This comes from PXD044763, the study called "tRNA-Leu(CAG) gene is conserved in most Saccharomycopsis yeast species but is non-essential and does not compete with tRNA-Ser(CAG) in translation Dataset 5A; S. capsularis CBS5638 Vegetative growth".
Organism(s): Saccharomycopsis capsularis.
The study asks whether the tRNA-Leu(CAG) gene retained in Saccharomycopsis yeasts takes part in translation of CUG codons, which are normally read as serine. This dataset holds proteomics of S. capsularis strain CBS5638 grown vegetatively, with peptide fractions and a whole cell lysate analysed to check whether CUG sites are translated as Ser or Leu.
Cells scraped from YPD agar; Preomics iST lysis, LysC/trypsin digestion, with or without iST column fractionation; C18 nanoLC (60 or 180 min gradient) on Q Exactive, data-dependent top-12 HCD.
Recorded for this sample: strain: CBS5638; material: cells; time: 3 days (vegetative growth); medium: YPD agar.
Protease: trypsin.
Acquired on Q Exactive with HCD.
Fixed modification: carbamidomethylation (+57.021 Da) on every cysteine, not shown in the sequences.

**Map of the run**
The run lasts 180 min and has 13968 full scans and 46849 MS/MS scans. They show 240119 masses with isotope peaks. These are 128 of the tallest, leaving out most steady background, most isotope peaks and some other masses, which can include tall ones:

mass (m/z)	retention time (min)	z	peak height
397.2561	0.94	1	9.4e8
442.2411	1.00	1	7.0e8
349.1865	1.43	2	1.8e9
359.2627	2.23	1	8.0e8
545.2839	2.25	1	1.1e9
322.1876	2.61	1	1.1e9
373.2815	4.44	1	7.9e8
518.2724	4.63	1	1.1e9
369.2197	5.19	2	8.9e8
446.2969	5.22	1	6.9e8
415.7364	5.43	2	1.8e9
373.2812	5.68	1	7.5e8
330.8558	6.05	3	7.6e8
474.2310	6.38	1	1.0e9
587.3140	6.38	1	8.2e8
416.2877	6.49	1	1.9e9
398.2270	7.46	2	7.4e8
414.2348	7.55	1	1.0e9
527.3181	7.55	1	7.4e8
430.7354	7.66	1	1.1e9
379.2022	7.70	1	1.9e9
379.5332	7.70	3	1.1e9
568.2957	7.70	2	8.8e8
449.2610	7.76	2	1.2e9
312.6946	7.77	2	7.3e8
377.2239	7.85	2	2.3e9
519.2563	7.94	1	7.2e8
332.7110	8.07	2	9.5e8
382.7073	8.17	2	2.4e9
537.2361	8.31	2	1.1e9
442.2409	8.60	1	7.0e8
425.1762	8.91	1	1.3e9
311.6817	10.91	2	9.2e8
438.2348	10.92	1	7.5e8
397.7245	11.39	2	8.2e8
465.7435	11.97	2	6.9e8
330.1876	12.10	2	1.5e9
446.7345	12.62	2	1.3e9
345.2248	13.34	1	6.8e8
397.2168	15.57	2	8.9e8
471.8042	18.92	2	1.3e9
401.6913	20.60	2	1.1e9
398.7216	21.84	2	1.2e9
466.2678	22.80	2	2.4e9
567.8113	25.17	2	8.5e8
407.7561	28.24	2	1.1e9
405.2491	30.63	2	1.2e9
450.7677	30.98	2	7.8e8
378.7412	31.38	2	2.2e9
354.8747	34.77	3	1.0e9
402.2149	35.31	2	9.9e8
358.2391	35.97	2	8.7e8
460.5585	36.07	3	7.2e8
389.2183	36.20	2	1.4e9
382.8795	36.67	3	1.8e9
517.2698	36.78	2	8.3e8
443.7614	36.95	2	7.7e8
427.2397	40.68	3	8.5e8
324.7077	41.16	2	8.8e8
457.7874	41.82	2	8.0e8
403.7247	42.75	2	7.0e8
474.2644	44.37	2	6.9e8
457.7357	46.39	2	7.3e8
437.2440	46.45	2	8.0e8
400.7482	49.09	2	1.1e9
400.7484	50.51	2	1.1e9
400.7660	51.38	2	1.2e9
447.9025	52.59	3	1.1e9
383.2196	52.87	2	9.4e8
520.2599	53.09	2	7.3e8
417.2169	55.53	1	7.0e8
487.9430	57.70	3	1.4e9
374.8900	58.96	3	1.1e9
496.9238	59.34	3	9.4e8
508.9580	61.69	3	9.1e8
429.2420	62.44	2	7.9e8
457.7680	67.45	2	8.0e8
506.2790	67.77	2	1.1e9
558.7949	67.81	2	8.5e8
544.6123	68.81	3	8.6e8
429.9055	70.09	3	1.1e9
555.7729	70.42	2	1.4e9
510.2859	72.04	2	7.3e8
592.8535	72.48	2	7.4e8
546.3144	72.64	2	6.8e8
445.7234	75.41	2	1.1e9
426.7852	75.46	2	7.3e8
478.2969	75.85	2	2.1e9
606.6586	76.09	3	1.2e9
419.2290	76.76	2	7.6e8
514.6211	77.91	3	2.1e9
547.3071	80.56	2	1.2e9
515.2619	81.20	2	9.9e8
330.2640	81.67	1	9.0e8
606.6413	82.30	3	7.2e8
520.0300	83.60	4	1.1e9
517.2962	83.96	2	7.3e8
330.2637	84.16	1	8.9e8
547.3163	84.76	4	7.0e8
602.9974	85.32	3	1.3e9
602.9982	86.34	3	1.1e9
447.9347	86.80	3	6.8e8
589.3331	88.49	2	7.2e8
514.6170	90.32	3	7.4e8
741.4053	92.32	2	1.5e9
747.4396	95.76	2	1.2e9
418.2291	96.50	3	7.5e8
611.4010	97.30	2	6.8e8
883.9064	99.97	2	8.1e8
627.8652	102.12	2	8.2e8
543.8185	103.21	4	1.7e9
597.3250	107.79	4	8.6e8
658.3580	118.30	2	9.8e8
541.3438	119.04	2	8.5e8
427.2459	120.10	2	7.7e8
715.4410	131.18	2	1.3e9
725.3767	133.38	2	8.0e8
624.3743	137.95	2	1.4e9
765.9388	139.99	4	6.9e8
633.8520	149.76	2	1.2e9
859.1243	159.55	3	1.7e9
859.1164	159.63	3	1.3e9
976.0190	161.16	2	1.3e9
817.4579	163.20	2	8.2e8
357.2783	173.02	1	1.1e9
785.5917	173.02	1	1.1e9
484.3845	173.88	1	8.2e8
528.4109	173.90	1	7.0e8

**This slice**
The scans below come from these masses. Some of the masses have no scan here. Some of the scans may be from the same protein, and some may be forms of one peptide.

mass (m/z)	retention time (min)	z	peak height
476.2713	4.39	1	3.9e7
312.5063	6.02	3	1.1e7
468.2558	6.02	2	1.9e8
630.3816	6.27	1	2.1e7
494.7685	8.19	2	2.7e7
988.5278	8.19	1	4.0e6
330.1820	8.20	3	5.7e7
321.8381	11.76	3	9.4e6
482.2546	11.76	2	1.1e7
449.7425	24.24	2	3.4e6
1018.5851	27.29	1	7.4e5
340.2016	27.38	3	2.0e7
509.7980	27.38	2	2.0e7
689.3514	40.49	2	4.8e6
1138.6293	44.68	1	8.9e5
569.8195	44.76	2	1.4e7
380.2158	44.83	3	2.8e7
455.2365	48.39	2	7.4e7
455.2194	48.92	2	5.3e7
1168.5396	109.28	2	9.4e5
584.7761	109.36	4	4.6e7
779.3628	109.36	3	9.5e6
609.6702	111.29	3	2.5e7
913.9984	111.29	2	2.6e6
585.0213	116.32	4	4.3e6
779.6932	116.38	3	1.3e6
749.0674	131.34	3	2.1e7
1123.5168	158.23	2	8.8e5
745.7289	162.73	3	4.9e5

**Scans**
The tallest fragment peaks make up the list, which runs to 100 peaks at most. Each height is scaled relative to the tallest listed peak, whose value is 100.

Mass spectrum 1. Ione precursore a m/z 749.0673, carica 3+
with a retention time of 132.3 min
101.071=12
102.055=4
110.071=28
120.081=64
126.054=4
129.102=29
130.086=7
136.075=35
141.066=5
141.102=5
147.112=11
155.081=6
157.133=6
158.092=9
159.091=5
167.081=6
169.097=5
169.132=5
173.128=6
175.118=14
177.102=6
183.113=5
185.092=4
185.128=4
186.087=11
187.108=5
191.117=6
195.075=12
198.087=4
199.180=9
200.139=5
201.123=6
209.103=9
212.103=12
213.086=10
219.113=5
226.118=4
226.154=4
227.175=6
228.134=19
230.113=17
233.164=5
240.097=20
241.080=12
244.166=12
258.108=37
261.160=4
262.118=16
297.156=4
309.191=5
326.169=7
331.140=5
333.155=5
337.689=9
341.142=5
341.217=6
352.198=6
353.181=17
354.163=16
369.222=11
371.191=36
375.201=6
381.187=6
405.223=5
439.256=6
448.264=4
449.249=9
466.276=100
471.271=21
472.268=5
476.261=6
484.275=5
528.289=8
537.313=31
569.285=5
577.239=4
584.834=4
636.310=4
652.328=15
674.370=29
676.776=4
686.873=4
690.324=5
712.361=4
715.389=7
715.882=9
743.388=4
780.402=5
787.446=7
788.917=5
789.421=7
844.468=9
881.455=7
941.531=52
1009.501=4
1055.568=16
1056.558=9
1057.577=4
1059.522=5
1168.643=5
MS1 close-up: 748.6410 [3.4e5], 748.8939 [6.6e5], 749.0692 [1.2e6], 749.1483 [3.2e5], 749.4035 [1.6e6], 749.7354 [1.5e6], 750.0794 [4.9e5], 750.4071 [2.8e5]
Candidate: unidentified

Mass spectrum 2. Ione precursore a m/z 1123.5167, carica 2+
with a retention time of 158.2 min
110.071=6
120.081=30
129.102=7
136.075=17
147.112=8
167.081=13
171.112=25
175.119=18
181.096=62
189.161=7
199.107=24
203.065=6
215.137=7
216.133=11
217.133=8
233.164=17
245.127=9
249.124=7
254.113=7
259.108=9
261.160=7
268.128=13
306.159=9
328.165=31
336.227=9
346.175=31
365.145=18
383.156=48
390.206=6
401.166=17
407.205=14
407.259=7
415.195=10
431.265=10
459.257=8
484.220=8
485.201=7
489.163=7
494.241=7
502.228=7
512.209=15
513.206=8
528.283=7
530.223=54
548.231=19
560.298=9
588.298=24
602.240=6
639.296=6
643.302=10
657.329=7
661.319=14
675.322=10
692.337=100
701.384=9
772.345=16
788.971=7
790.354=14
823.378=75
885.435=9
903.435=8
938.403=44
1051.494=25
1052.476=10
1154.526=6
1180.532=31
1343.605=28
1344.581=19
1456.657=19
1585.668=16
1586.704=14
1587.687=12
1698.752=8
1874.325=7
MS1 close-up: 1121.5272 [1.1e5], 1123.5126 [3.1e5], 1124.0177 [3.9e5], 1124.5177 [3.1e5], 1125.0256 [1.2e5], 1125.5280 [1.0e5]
Candidate: DSPTFIELYELDMPTSAM[Oxidation]R[Methyl] (prob. 50%)
From: Uncharacterized protein (DASC09_017870, A0AAV5QIN6, Saccharomycopsis crataegensis), if the peptide is right
Fragment matches: [(692.337, "y6"), (823.378, "y7"), (181.096, "int(PT-H2O)"), (530.223, "b5-H2O"), (383.156, "b4-H2O"), (938.403, "y8"), (346.175, "int(PTF)"), (328.165, "int(PTF-H2O)"), (1180.532, "y10"), (120.081, "immonium F"), (1343.605, "y11"), (1051.494, "y9"), (171.112, "int(PT-CO)"), (588.298, "int(PTFIE)"), (199.107, "int(PT)"), (1456.657, "y12"), (548.231, "b5"), (233.164, "int(FI-CO)"), (401.166, "b4"), (136.075, "immonium Y"), (772.345, "b7-H2O"), (661.319, "b6"), (790.354, "b7"), (407.205, "y3"), (643.302, "b6-H2O"), (675.322, "y6-NH3"), (885.435, "b8-H2O"), (701.384, "int(PTFIEL)"), (459.257, "int(PTFI)"), (903.435, "b8"), (261.160, "int(FI)"), (494.241, "y4"), (249.124, "int(TF)"), (203.065, "b2")]

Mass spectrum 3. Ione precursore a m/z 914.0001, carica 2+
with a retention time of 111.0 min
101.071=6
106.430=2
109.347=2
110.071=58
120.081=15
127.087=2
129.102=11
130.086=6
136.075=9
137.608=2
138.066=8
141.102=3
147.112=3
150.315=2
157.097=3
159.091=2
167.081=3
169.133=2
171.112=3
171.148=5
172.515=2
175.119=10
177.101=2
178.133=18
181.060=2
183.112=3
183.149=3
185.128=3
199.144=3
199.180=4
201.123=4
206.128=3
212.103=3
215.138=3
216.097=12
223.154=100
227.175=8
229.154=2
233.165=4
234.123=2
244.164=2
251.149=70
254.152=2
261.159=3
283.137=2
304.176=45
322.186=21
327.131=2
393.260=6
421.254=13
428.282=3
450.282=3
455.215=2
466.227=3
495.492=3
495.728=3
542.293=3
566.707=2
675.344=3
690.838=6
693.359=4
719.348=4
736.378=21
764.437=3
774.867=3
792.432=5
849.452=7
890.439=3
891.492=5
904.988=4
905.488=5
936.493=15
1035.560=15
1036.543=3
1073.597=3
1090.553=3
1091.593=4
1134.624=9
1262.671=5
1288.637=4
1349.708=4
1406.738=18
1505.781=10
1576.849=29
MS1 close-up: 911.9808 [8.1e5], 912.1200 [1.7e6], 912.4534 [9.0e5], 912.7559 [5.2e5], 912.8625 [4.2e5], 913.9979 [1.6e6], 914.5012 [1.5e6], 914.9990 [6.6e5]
Candidate: HIAVGSQVVSIPSFMVR (prob. 99%)
From: RP21 (DASC09_045360, A0AAV5QR40, Saccharomycopsis crataegensis)
Fragment matches: [(223.154, "a2"), (251.149, "b2"), (110.071, "immonium H"), (304.176, "b3-H2O"), (1576.849, "y15"), (322.186, "b3"), (736.378, "y6"), (1406.738, "y13"), (1035.560, "y9"), (120.081, "immonium F"), (936.493, "y8"), (421.254, "b4"), (216.097, "int(SQ)"), (129.102, "int(VG-CO)"), (175.119, "y1"), (1134.624, "y10"), (849.452, "y7"), (393.260, "a4"), (101.071, "immonium Q"), (891.492, "b9"), (1262.671, "y11"), (905.488, "precursor-NH3^2"), (792.432, "b8"), (171.148, "int(VV-CO)"), (693.359, "b7"), (1349.708, "y12"), (719.348, "y6-NH3"), (201.123, "int(SI)"), (904.988, "precursor-H2O^2"), (764.437, "a8"), (1073.597, "b11-H2O"), (199.144, "int(VV)"), (183.112, "int(SI-H2O)"), (171.112, "int(AV)"), (157.097, "int(VG)"), (675.344, "b7-H2O"), (185.128, "int(IA)")]

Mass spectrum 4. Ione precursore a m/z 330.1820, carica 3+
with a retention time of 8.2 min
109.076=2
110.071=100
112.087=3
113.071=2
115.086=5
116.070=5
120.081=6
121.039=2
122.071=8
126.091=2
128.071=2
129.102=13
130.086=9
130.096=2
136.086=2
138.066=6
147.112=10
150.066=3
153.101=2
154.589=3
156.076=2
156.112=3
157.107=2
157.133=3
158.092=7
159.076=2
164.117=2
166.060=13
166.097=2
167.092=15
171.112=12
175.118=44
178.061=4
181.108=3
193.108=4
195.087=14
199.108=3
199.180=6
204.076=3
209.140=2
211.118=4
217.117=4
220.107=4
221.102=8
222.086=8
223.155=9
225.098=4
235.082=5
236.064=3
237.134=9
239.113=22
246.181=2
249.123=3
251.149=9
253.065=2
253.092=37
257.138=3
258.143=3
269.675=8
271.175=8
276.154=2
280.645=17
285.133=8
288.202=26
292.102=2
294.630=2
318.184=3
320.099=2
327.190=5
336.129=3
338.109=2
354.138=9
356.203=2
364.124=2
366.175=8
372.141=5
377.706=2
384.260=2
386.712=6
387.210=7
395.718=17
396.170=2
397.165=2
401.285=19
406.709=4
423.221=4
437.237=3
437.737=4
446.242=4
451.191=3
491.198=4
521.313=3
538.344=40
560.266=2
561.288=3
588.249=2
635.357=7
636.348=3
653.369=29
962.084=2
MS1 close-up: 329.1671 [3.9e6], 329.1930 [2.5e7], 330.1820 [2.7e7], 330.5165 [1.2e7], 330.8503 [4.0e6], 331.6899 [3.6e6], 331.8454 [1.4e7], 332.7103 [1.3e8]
Candidate: PTHDHIIR (prob. 99%)
From: Ornithine aminotransferase (DASC09_019330, A0AAV5QID6, Saccharomycopsis crataegensis)
Fragment matches: [(110.071, "immonium H"), (175.118, "y1"), (538.344, "y4"), (253.092, "int(HD)"), (653.369, "y5"), (288.202, "y2"), (239.113, "int(TH)"), (401.285, "y3"), (395.718, "y6^2"), (171.112, "a2"), (223.155, "int(HI-CO)"), (354.138, "int(THD)"), (251.149, "int(HI)"), (221.102, "int(TH-H2O)"), (269.675, "y4^2"), (271.175, "y2-NH3"), (366.175, "int(DHI)"), (158.092, "y1-NH3"), (635.357, "y5-H2O"), (386.712, "y6-H2O^2"), (327.190, "y5^2"), (225.098, "int(HD-CO)"), (446.242, "y7^2"), (211.118, "int(TH-CO)"), (491.198, "int(THDH)"), (336.129, "int(THD-H2O)"), (112.087, "immonium R-NH3"), (318.184, "y5-H2O^2"), (636.348, "y5-NH3"), (199.108, "b2"), (451.191, "b4"), (437.237, "y7-H2O^2"), (521.313, "y4-NH3"), (157.107, "y1-H2O"), (294.630, "b5^2"), (588.249, "b5"), (384.260, "y3-NH3")]

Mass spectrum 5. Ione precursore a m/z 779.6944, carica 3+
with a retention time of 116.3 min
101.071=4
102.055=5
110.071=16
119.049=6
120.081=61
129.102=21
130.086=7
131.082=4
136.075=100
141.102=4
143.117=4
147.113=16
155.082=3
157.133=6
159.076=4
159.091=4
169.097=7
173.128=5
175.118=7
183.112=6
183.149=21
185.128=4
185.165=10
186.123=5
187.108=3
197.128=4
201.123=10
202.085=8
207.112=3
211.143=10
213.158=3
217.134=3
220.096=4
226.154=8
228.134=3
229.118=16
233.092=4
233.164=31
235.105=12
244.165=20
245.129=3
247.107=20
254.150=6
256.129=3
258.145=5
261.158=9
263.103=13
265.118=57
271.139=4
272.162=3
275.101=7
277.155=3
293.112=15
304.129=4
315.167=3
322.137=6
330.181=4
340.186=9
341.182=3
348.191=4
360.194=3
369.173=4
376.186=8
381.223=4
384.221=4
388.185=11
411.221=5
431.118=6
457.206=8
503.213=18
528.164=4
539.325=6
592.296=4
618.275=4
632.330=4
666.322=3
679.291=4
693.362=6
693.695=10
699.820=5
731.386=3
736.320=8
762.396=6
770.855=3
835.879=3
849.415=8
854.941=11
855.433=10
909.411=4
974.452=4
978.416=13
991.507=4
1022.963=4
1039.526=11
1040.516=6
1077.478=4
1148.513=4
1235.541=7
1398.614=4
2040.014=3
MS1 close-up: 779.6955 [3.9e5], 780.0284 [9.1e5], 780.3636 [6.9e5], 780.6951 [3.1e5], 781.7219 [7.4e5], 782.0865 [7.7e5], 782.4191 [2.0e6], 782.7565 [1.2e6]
Candidate: unidentified

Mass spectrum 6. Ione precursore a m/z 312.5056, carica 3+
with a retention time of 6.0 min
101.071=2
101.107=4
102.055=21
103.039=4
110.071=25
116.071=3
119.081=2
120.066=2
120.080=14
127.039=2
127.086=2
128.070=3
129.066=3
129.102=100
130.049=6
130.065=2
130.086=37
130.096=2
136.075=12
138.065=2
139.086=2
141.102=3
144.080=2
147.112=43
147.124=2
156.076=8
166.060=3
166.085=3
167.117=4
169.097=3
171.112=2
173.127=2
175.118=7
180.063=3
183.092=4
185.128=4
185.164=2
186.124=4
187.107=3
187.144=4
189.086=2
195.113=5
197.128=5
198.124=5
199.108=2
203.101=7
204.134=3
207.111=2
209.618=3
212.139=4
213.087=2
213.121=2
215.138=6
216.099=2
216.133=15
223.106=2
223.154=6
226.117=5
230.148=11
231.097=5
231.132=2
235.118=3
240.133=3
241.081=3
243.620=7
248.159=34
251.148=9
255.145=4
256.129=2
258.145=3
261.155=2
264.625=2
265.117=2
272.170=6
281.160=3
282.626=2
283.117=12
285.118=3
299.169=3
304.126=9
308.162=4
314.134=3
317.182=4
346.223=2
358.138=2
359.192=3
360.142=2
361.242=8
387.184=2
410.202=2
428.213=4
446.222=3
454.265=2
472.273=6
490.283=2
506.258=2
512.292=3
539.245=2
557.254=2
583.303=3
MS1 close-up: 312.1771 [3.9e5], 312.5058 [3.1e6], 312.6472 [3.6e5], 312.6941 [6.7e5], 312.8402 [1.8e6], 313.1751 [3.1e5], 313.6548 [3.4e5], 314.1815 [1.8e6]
Candidate: TTKDELTK (prob. 99%)
From: Num1 protein (DASC09_022930, A0AAV5QJE8, Saccharomycopsis crataegensis)
Fragment matches: [(129.102, "y1-H2O"), (147.112, "y1"), (130.086, "y1-NH3"), (248.159, "y2"), (102.055, "immonium E"), (230.148, "y2-H2O"), (361.242, "y3"), (203.101, "b2"), (472.273, "y4-H2O"), (428.213, "b4-H2O"), (101.107, "immonium K"), (446.222, "b4"), (116.071, "y2-NH3^2"), (557.254, "b5-H2O"), (231.132, "y2-NH3"), (490.283, "y4")]

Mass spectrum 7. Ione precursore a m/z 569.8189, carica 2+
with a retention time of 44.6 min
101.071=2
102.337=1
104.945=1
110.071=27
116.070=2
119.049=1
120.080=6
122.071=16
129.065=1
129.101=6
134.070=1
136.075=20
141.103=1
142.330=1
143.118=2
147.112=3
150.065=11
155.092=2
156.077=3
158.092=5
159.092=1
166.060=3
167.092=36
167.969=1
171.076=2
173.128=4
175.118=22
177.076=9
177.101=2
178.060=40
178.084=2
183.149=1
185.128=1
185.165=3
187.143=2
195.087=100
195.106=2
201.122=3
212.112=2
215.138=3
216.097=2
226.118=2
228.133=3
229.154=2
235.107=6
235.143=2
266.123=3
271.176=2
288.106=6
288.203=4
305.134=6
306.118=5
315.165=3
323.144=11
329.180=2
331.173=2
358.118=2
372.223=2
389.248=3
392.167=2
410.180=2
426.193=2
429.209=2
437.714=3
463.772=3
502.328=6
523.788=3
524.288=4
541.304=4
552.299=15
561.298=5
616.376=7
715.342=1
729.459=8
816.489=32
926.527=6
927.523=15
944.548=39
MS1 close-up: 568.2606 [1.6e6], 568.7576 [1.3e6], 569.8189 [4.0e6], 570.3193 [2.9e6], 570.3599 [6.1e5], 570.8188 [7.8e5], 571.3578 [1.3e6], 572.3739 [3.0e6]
Candidate: GHQSLNLTLR (prob. 99%)
From: Isocitrate dehydrogenase [NAD] subunit 2, mitochondrial (DASC09_009100, A0AAV5QGK1, Saccharomycopsis crataegensis)
Fragment matches: [(195.087, "b2"), (944.548, "y8"), (167.092, "a2"), (816.489, "y7"), (110.071, "immonium H"), (175.118, "y1"), (927.523, "y8-NH3"), (323.144, "b3"), (177.076, "b2-H2O"), (729.459, "y6"), (616.376, "y5"), (305.134, "b3-H2O"), (502.328, "y4"), (926.527, "y8-H2O"), (306.118, "b3-NH3"), (158.092, "y1-NH3"), (561.298, "precursor-NH3^2"), (288.203, "y2"), (173.128, "int(SL-CO)"), (541.304, "y9^2"), (463.772, "y8-H2O^2"), (228.133, "int(LN)"), (201.122, "int(SL)"), (389.248, "y3"), (315.165, "int(SLN)"), (215.138, "int(LT)"), (266.123, "int(HQ)"), (271.176, "y2-NH3"), (187.143, "int(LT-CO)"), (372.223, "y3-NH3"), (392.167, "b4-H2O"), (101.071, "immonium Q"), (410.180, "b4"), (329.180, "int(QSL)"), (216.097, "int(QS)")]

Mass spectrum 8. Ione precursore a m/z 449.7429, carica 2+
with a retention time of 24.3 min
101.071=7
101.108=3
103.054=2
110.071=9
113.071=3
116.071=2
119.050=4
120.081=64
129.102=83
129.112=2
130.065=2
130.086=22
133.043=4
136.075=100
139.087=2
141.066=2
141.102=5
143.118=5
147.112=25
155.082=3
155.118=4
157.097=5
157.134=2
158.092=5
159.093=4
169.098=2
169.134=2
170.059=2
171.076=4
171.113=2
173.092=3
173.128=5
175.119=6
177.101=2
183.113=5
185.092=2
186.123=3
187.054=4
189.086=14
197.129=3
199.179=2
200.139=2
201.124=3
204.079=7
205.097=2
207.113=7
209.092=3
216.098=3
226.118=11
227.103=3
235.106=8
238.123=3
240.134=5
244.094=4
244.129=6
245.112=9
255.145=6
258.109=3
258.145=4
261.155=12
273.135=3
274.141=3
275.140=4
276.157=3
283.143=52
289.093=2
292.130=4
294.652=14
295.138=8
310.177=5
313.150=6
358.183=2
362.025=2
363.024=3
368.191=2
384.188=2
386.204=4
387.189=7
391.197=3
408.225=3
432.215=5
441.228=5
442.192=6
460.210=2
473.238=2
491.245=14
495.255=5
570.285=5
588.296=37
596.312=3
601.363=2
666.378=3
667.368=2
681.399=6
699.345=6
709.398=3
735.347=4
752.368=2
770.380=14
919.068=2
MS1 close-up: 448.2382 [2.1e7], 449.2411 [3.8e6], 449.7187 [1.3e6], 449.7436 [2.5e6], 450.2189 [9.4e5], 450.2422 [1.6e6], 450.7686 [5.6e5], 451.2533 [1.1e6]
Candidate: KAGFSFNK (prob. 99%)
From: Uncharacterized protein (DASC09_050920, A0AAV5QSB0, Saccharomycopsis crataegensis)
Fragment matches: [(129.102, "y1-H2O"), (120.081, "immonium F"), (147.112, "y1"), (130.086, "y1-NH3"), (770.380, "y7"), (261.155, "y2"), (244.129, "y2-NH3"), (313.150, "y5-NH3^2"), (699.345, "y6"), (183.113, "b2-NH3"), (441.228, "precursor-NH3^2"), (240.134, "b3-NH3"), (495.255, "y4"), (735.347, "b7-NH3"), (292.130, "int(GFS)"), (101.108, "a1"), (408.225, "y3"), (391.197, "y3-NH3"), (752.368, "b7"), (200.139, "b2")]

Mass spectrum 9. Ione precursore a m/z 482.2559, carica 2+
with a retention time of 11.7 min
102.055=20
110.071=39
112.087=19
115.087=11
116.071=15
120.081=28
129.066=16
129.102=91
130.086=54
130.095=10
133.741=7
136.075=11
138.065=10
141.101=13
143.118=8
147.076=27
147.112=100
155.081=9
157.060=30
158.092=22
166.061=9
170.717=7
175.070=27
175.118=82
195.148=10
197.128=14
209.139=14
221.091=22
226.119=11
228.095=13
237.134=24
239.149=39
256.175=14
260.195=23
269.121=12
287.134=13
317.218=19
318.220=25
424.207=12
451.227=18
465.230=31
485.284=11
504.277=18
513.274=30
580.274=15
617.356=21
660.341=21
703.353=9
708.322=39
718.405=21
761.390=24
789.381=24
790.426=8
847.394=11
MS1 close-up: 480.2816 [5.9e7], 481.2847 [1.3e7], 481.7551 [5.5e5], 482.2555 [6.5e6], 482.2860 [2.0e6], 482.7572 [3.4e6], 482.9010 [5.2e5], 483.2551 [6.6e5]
Candidate: VRQEFER (prob. 98%)
From: Uncharacterized protein (DASC09_017870, A0AAV5QIN6, Saccharomycopsis crataegensis)
Fragment matches: [(175.118, "y1"), (708.322, "y5"), (239.149, "b2-NH3"), (513.274, "b4"), (120.081, "immonium F"), (789.381, "b6"), (761.390, "a6"), (158.092, "y1-NH3"), (660.341, "b5"), (102.055, "immonium E"), (112.087, "immonium R-NH3"), (451.227, "y3"), (580.274, "y4"), (256.175, "b2"), (287.134, "y2-NH3"), (424.207, "y6-NH3^2"), (847.394, "y6-NH3")]

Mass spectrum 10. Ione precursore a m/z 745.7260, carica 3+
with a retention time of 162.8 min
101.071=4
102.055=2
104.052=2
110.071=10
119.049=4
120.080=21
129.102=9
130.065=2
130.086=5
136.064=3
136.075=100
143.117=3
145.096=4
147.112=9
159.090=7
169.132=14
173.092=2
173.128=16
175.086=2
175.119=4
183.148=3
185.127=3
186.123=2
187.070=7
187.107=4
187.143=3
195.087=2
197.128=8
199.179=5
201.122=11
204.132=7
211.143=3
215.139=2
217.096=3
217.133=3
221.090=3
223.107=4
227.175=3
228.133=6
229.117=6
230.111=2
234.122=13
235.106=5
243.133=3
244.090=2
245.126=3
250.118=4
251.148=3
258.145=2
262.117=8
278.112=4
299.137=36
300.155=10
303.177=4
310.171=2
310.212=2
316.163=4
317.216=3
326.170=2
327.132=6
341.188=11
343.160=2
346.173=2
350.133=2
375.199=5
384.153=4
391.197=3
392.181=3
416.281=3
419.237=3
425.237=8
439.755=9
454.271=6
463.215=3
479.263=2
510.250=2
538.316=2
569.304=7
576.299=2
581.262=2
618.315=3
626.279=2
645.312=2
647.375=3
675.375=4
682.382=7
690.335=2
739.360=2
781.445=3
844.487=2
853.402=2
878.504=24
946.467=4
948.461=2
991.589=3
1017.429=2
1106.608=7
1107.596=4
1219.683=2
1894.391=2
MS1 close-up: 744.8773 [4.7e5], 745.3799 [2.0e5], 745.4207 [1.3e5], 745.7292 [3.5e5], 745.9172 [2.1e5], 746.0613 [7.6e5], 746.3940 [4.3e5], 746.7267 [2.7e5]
Candidate: YYGELLNYIDLPVLDLHGK (prob. 99%)
From: ATP-dependent RNA helicase (DASC09_038590, A0AAV5QP51, Saccharomycopsis crataegensis)
Fragment matches: [(136.075, "immonium Y"), (299.137, "a2"), (878.504, "y8"), (169.132, "int(PV-CO)"), (201.122, "int(ID-CO)"), (341.188, "y3"), (300.155, "int(GEL)"), (110.071, "immonium H"), (147.112, "y1"), (439.755, "y8^2"), (129.102, "y1-H2O"), (197.128, "int(PV)"), (425.237, "int(DLPV)"), (204.132, "y2"), (187.070, "int(GE)"), (569.304, "y5"), (1106.608, "y10"), (682.382, "y6"), (454.271, "y4"), (229.117, "int(ID)"), (228.133, "int(LN)"), (327.132, "b2"), (130.086, "y1-NH3"), (199.179, "int(LL-CO)"), (675.375, "int(PVLDLH)"), (250.118, "int(NY-CO)"), (278.112, "int(NY)"), (187.107, "y2-NH3"), (384.153, "b3"), (243.133, "int(EL)"), (463.215, "int(YGEL)"), (991.589, "y9"), (251.148, "int(LH)"), (781.445, "y7"), (211.143, "int(LP)"), (391.197, "int(LNY)"), (183.148, "int(LP-CO)"), (392.181, "int(YID)"), (221.090, "int(YG)"), (227.175, "int(LL)"), (538.316, "int(PVLDL)"), (195.087, "int(HG)"), (102.055, "immonium E"), (350.133, "int(YGE)"), (1219.683, "y11"), (215.139, "int(EL-CO)"), (326.170, "int(DLP)"), (739.360, "b6"), (853.402, "b7"), (626.279, "b5"), (310.212, "int(LPV)"), (186.123, "y2-H2O")]

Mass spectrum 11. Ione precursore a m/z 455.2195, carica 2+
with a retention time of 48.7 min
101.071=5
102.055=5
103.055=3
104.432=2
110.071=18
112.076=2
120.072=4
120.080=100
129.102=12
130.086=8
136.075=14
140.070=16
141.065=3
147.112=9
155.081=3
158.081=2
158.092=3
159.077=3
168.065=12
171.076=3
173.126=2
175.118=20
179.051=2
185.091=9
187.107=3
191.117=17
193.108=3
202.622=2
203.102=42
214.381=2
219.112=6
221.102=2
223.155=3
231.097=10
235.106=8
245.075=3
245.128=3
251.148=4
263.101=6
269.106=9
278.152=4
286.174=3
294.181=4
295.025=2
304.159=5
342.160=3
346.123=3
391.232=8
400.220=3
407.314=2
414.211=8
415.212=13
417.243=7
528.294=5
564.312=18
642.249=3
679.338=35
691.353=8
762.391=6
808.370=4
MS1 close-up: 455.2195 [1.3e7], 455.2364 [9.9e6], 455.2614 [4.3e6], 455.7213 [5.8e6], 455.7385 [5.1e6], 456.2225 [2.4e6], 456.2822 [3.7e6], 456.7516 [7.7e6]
Candidate: TEDFLER (prob. 99%)
From: RP21 (DASC09_045360, A0AAV5QR40, Saccharomycopsis crataegensis)
Fragment matches: [(120.080, "immonium F"), (203.102, "a2"), (679.338, "y5"), (175.118, "y1"), (564.312, "y4"), (231.097, "b2"), (235.106, "int(DF-CO)"), (417.243, "y3"), (263.101, "int(DF)"), (304.159, "y2"), (102.055, "immonium E"), (245.075, "int(ED)"), (158.092, "y1-NH3"), (400.220, "y3-NH3"), (346.123, "b3")]

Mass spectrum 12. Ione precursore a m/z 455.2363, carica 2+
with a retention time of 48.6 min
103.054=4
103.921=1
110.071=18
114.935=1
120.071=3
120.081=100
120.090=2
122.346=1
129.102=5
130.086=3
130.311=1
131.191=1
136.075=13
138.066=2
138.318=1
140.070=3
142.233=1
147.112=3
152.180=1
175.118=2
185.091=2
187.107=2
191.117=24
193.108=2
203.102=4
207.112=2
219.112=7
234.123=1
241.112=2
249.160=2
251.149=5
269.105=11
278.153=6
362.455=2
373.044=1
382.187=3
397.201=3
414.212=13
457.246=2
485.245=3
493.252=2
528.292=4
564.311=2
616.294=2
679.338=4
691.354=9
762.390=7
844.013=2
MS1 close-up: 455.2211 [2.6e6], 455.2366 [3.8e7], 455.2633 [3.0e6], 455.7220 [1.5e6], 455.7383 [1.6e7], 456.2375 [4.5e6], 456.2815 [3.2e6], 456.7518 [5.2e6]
Candidate: FAYLHMK (prob. 90%)
From: Ribosomal 60S subunit protein L31A (DASC09_009320, A0AAV5QG42, Saccharomycopsis crataegensis)
Fragment matches: [(120.081, "immonium F"), (191.117, "a2"), (110.071, "immonium H"), (414.212, "int(YLH)"), (136.075, "immonium Y"), (269.105, "int(HM)"), (691.354, "y5"), (219.112, "b2"), (762.390, "y6"), (278.153, "y2"), (251.149, "int(LH)"), (129.102, "y1-H2O"), (528.292, "y4"), (147.112, "y1"), (382.187, "b6^2"), (130.086, "y1-NH3"), (397.201, "y3-H2O"), (485.245, "int(AYLH)"), (241.112, "int(HM-CO)")]

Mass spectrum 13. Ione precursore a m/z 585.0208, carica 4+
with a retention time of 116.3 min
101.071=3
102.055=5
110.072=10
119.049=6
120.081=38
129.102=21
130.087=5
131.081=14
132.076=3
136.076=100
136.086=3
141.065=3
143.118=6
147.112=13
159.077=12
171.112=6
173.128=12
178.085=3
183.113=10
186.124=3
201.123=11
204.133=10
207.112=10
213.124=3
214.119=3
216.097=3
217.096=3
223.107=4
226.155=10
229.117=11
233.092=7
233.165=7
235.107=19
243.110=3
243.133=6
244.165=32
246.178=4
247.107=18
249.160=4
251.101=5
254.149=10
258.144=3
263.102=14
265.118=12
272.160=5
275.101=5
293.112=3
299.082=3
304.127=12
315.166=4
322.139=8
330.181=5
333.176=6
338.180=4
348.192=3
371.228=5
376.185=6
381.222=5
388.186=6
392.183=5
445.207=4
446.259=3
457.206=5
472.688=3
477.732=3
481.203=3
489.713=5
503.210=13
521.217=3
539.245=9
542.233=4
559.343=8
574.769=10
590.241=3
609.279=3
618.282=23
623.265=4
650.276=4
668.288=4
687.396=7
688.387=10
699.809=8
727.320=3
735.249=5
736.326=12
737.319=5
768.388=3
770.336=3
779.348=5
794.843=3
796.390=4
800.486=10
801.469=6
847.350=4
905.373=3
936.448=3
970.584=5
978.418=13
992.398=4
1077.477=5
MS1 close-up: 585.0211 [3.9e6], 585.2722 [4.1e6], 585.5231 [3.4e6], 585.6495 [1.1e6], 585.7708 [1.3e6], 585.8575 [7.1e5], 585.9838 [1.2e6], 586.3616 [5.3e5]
Candidate: not identified

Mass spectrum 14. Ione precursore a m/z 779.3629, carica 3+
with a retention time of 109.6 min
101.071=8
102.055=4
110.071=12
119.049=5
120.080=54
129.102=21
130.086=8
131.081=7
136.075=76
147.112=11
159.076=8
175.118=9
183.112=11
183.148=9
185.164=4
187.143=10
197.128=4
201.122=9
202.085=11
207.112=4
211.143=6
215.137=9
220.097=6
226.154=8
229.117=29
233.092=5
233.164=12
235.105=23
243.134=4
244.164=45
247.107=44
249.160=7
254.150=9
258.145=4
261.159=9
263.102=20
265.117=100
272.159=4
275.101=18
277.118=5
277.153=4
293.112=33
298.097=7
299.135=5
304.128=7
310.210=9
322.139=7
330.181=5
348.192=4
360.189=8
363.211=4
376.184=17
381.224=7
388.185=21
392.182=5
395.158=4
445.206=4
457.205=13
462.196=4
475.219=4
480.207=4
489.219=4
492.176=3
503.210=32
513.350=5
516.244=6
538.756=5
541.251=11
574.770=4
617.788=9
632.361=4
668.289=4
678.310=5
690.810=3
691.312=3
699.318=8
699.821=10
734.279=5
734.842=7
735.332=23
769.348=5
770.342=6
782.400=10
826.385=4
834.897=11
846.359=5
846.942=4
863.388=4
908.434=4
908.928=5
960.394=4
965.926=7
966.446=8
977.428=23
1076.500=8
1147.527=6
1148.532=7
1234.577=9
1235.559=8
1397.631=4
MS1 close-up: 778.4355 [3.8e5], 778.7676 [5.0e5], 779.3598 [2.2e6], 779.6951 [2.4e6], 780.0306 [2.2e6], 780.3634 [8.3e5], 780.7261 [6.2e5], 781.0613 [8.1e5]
Candidate: EYLDFLSAYSAVNQGHCHPK (prob. 99%)
From: Ornithine aminotransferase (DASC09_019330, A0AAV5QID6, Saccharomycopsis crataegensis)
Fragment matches: [(265.117, "a2"), (136.075, "immonium Y"), (120.080, "immonium F"), (244.164, "y2"), (293.112, "b2"), (503.210, "b4-H2O"), (229.117, "int(LD)"), (977.428, "y8"), (235.105, "int(AY)"), (735.332, "y6"), (388.185, "b3-H2O"), (129.102, "y1-H2O"), (263.102, "int(DF)"), (275.101, "b2-H2O"), (376.184, "int(LDF)"), (110.071, "immonium H"), (233.164, "int(FL-CO)"), (834.897, "y15^2"), (147.112, "y1"), (183.112, "int(LS-H2O)"), (541.251, "y4"), (699.821, "y12^2 M+1"), (617.788, "y11^2"), (261.159, "int(FL)"), (201.122, "int(LS)"), (1234.577, "y11"), (254.150, "int(LSA-H2O)"), (226.154, "y2-H2O"), (159.076, "int(SA)"), (1076.500, "y9"), (699.318, "y12^2"), (130.086, "y1-NH3"), (101.071, "immonium Q"), (131.081, "int(SA-CO)"), (381.224, "y3"), (734.842, "y13^2"), (322.139, "int(SAY)"), (249.160, "int(YL-CO)"), (1148.532, "y10 M+1"), (304.128, "int(SAY-H2O)"), (298.097, "int(HC)"), (1147.527, "y10"), (908.928, "y16^2 M+1"), (330.181, "int(FLS-H2O)"), (538.756, "y9^2"), (769.348, "y14-H2O^2"), (846.359, "y7-NH3"), (678.310, "y5"), (392.182, "int(YLD)"), (363.211, "y3-H2O"), (102.055, "a1"), (908.434, "y16^2"), (1397.631, "y12"), (272.159, "int(LSA)"), (863.388, "y7"), (489.219, "y8^2"), (960.394, "y8-NH3"), (668.289, "b5"), (258.145, "int(SAV)"), (826.385, "y15-NH3^2"), (277.153, "int(YL)"), (348.192, "int(FLS)"), (207.112, "int(AY-CO)"), (492.176, "int(GHCH)"), (691.312, "y12-NH3^2 M+1"), (690.810, "y12-NH3^2")]

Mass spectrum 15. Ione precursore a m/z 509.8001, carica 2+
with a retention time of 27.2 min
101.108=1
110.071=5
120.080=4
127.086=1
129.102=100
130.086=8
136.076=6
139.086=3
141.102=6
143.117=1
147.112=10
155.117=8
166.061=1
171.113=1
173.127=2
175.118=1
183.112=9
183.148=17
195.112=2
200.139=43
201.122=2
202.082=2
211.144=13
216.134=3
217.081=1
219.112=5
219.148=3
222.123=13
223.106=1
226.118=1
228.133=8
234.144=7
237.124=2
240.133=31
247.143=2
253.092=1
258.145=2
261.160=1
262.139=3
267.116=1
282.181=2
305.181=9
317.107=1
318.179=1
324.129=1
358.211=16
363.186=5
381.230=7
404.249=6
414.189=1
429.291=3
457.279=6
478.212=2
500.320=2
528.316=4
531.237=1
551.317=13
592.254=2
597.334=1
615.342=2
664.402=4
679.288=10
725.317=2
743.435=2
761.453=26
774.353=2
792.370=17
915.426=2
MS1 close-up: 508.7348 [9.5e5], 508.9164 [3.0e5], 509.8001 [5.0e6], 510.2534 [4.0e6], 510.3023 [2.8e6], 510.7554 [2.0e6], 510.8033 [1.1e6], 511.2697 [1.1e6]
Candidate: EKPIFVASK (prob. 99%)
From: Dithiol glutaredoxin (DASC09_003560, A0AAV5QEL5, Saccharomycopsis crataegensis)
Fragment matches: [(129.102, "y1-H2O"), (240.133, "b2-H2O"), (761.453, "y7"), (358.211, "int(PIF)"), (551.317, "y5"), (147.112, "y1"), (305.181, "y3"), (130.086, "y1-NH3"), (234.144, "y2"), (381.230, "y7^2"), (404.249, "y4"), (457.279, "int(PIFV)"), (528.316, "int(PIFVA)"), (120.080, "immonium F"), (664.402, "y6"), (216.134, "y2-H2O"), (258.145, "b2"), (743.435, "y7-H2O"), (615.342, "b5"), (101.108, "immonium K"), (318.179, "int(FVA)"), (597.334, "b5-H2O")]

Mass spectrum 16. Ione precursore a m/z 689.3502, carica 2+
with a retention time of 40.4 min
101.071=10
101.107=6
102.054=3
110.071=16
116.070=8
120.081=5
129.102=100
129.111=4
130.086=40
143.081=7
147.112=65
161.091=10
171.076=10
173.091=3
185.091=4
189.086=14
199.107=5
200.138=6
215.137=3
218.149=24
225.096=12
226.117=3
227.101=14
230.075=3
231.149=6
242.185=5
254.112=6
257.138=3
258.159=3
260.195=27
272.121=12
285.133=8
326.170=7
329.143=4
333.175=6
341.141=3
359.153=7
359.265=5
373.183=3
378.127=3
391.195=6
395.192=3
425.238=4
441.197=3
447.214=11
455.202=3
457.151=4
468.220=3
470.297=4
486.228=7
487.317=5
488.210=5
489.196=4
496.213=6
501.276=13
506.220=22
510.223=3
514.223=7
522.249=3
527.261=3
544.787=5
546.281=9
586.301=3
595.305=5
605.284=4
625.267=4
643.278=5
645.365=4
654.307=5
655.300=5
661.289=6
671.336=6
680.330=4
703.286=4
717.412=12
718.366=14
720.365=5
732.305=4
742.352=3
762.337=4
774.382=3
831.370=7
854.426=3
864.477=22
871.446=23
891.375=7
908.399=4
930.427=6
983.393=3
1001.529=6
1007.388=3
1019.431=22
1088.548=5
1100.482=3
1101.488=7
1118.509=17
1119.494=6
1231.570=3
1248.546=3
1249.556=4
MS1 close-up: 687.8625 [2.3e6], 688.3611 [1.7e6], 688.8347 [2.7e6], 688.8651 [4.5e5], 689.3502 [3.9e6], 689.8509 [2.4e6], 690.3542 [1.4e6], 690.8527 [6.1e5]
Candidate: ATTSHYTEQVIK (prob. 99%)
From: Isocitrate dehydrogenase [NAD] subunit 2, mitochondrial (DASC09_009100, A0AAV5QGK1, Saccharomycopsis crataegensis)
Fragment matches: [(129.102, "y1-H2O"), (147.112, "y1"), (130.086, "y1-NH3"), (260.195, "y2"), (1019.431, "b9"), (1118.509, "b10"), (110.071, "immonium H"), (717.412, "y6"), (101.071, "immonium Q"), (359.153, "int(TEQ)"), (1101.488, "b10-NH3"), (891.375, "b8"), (661.289, "b6"), (101.107, "immonium K"), (242.185, "y2-H2O"), (359.265, "y3"), (643.278, "b6-H2O"), (487.317, "y4"), (470.297, "y4-NH3"), (762.337, "b7"), (510.223, "b9^2"), (341.141, "int(TEQ-H2O)"), (1231.570, "b11"), (1100.482, "b10-H2O"), (173.091, "b2"), (102.054, "immonium E")]

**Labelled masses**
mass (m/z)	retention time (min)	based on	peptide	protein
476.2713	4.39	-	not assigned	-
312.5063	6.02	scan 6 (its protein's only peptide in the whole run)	TTKDELTK	Num1 protein (A0AAV5QJE8) (rests on one peptide)
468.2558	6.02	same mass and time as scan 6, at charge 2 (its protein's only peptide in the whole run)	TTKDELTK	Num1 protein (A0AAV5QJE8) (rests on one peptide)
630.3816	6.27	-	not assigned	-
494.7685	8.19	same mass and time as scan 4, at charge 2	PTHDHIIR	Ornithine aminotransferase (A0AAV5QID6)
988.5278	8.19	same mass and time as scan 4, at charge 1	PTHDHIIR	Ornithine aminotransferase (A0AAV5QID6)
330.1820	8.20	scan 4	PTHDHIIR	Ornithine aminotransferase (A0AAV5QID6)
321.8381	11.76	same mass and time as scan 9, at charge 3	VRQEFER	Uncharacterized protein (A0AAV5QIN6)
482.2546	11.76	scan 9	VRQEFER	Uncharacterized protein (A0AAV5QIN6)
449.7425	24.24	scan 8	KAGFSFNK	Uncharacterized protein (A0AAV5QSB0)
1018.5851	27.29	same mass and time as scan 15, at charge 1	EKPIFVASK	Dithiol glutaredoxin (A0AAV5QEL5)
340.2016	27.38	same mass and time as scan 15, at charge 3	EKPIFVASK	Dithiol glutaredoxin (A0AAV5QEL5)
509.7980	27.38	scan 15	EKPIFVASK	Dithiol glutaredoxin (A0AAV5QEL5)
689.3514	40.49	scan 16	ATTSHYTEQVIK	Isocitrate dehydrogenase [NAD] subunit 2, mitochondrial (A0AAV5QGK1)
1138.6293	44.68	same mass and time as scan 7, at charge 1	GHQSLNLTLR	Isocitrate dehydrogenase [NAD] subunit 2, mitochondrial (A0AAV5QGK1)
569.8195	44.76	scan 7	GHQSLNLTLR	Isocitrate dehydrogenase [NAD] subunit 2, mitochondrial (A0AAV5QGK1)
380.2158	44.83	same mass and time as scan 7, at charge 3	GHQSLNLTLR	Isocitrate dehydrogenase [NAD] subunit 2, mitochondrial (A0AAV5QGK1)
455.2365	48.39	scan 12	FAYLHMK	Ribosomal 60S subunit protein L31A (A0AAV5QG42)
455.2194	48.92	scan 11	TEDFLER	RP21 (A0AAV5QR40)
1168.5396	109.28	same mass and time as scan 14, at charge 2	EYLDFLSAYSAVNQGHCHPK	Ornithine aminotransferase (A0AAV5QID6)
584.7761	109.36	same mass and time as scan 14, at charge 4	EYLDFLSAYSAVNQGHCHPK	Ornithine aminotransferase (A0AAV5QID6)
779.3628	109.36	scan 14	EYLDFLSAYSAVNQGHCHPK	Ornithine aminotransferase (A0AAV5QID6)
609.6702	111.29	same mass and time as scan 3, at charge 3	HIAVGSQVVSIPSFMVR	RP21 (A0AAV5QR40)
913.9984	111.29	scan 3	HIAVGSQVVSIPSFMVR	RP21 (A0AAV5QR40)
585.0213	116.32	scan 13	not assigned	-
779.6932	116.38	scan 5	not assigned	-
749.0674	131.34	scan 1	not assigned	-
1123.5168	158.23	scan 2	DSPTFIELYELDMPTSAM[Oxidation]R[Methyl] (uncertain)	Uncharacterized protein (A0AAV5QIN6), if the peptide is right
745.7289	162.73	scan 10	YYGELLNYIDLPVLDLHGK	ATP-dependent RNA helicase (A0AAV5QP51)

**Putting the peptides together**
- Scans 3 and 11: 2 peptides of RP21 (DASC09_045360, A0AAV5QR40, Saccharomycopsis crataegensis). These scans cover residues 101-107 and 133-149 of its 187 residues.
- Scans 4 and 14: 2 peptides of Ornithine aminotransferase (DASC09_019330, A0AAV5QID6, Saccharomycopsis crataegensis). These scans cover residues 47-66 and 393-400 of its 435 residues.
- Scans 7 and 16: 2 peptides of Isocitrate dehydrogenase [NAD] subunit 2, mitochondrial (DASC09_009100, A0AAV5QGK1, Saccharomycopsis crataegensis). These scans cover residues 108-117 and 353-364 of its 366 residues.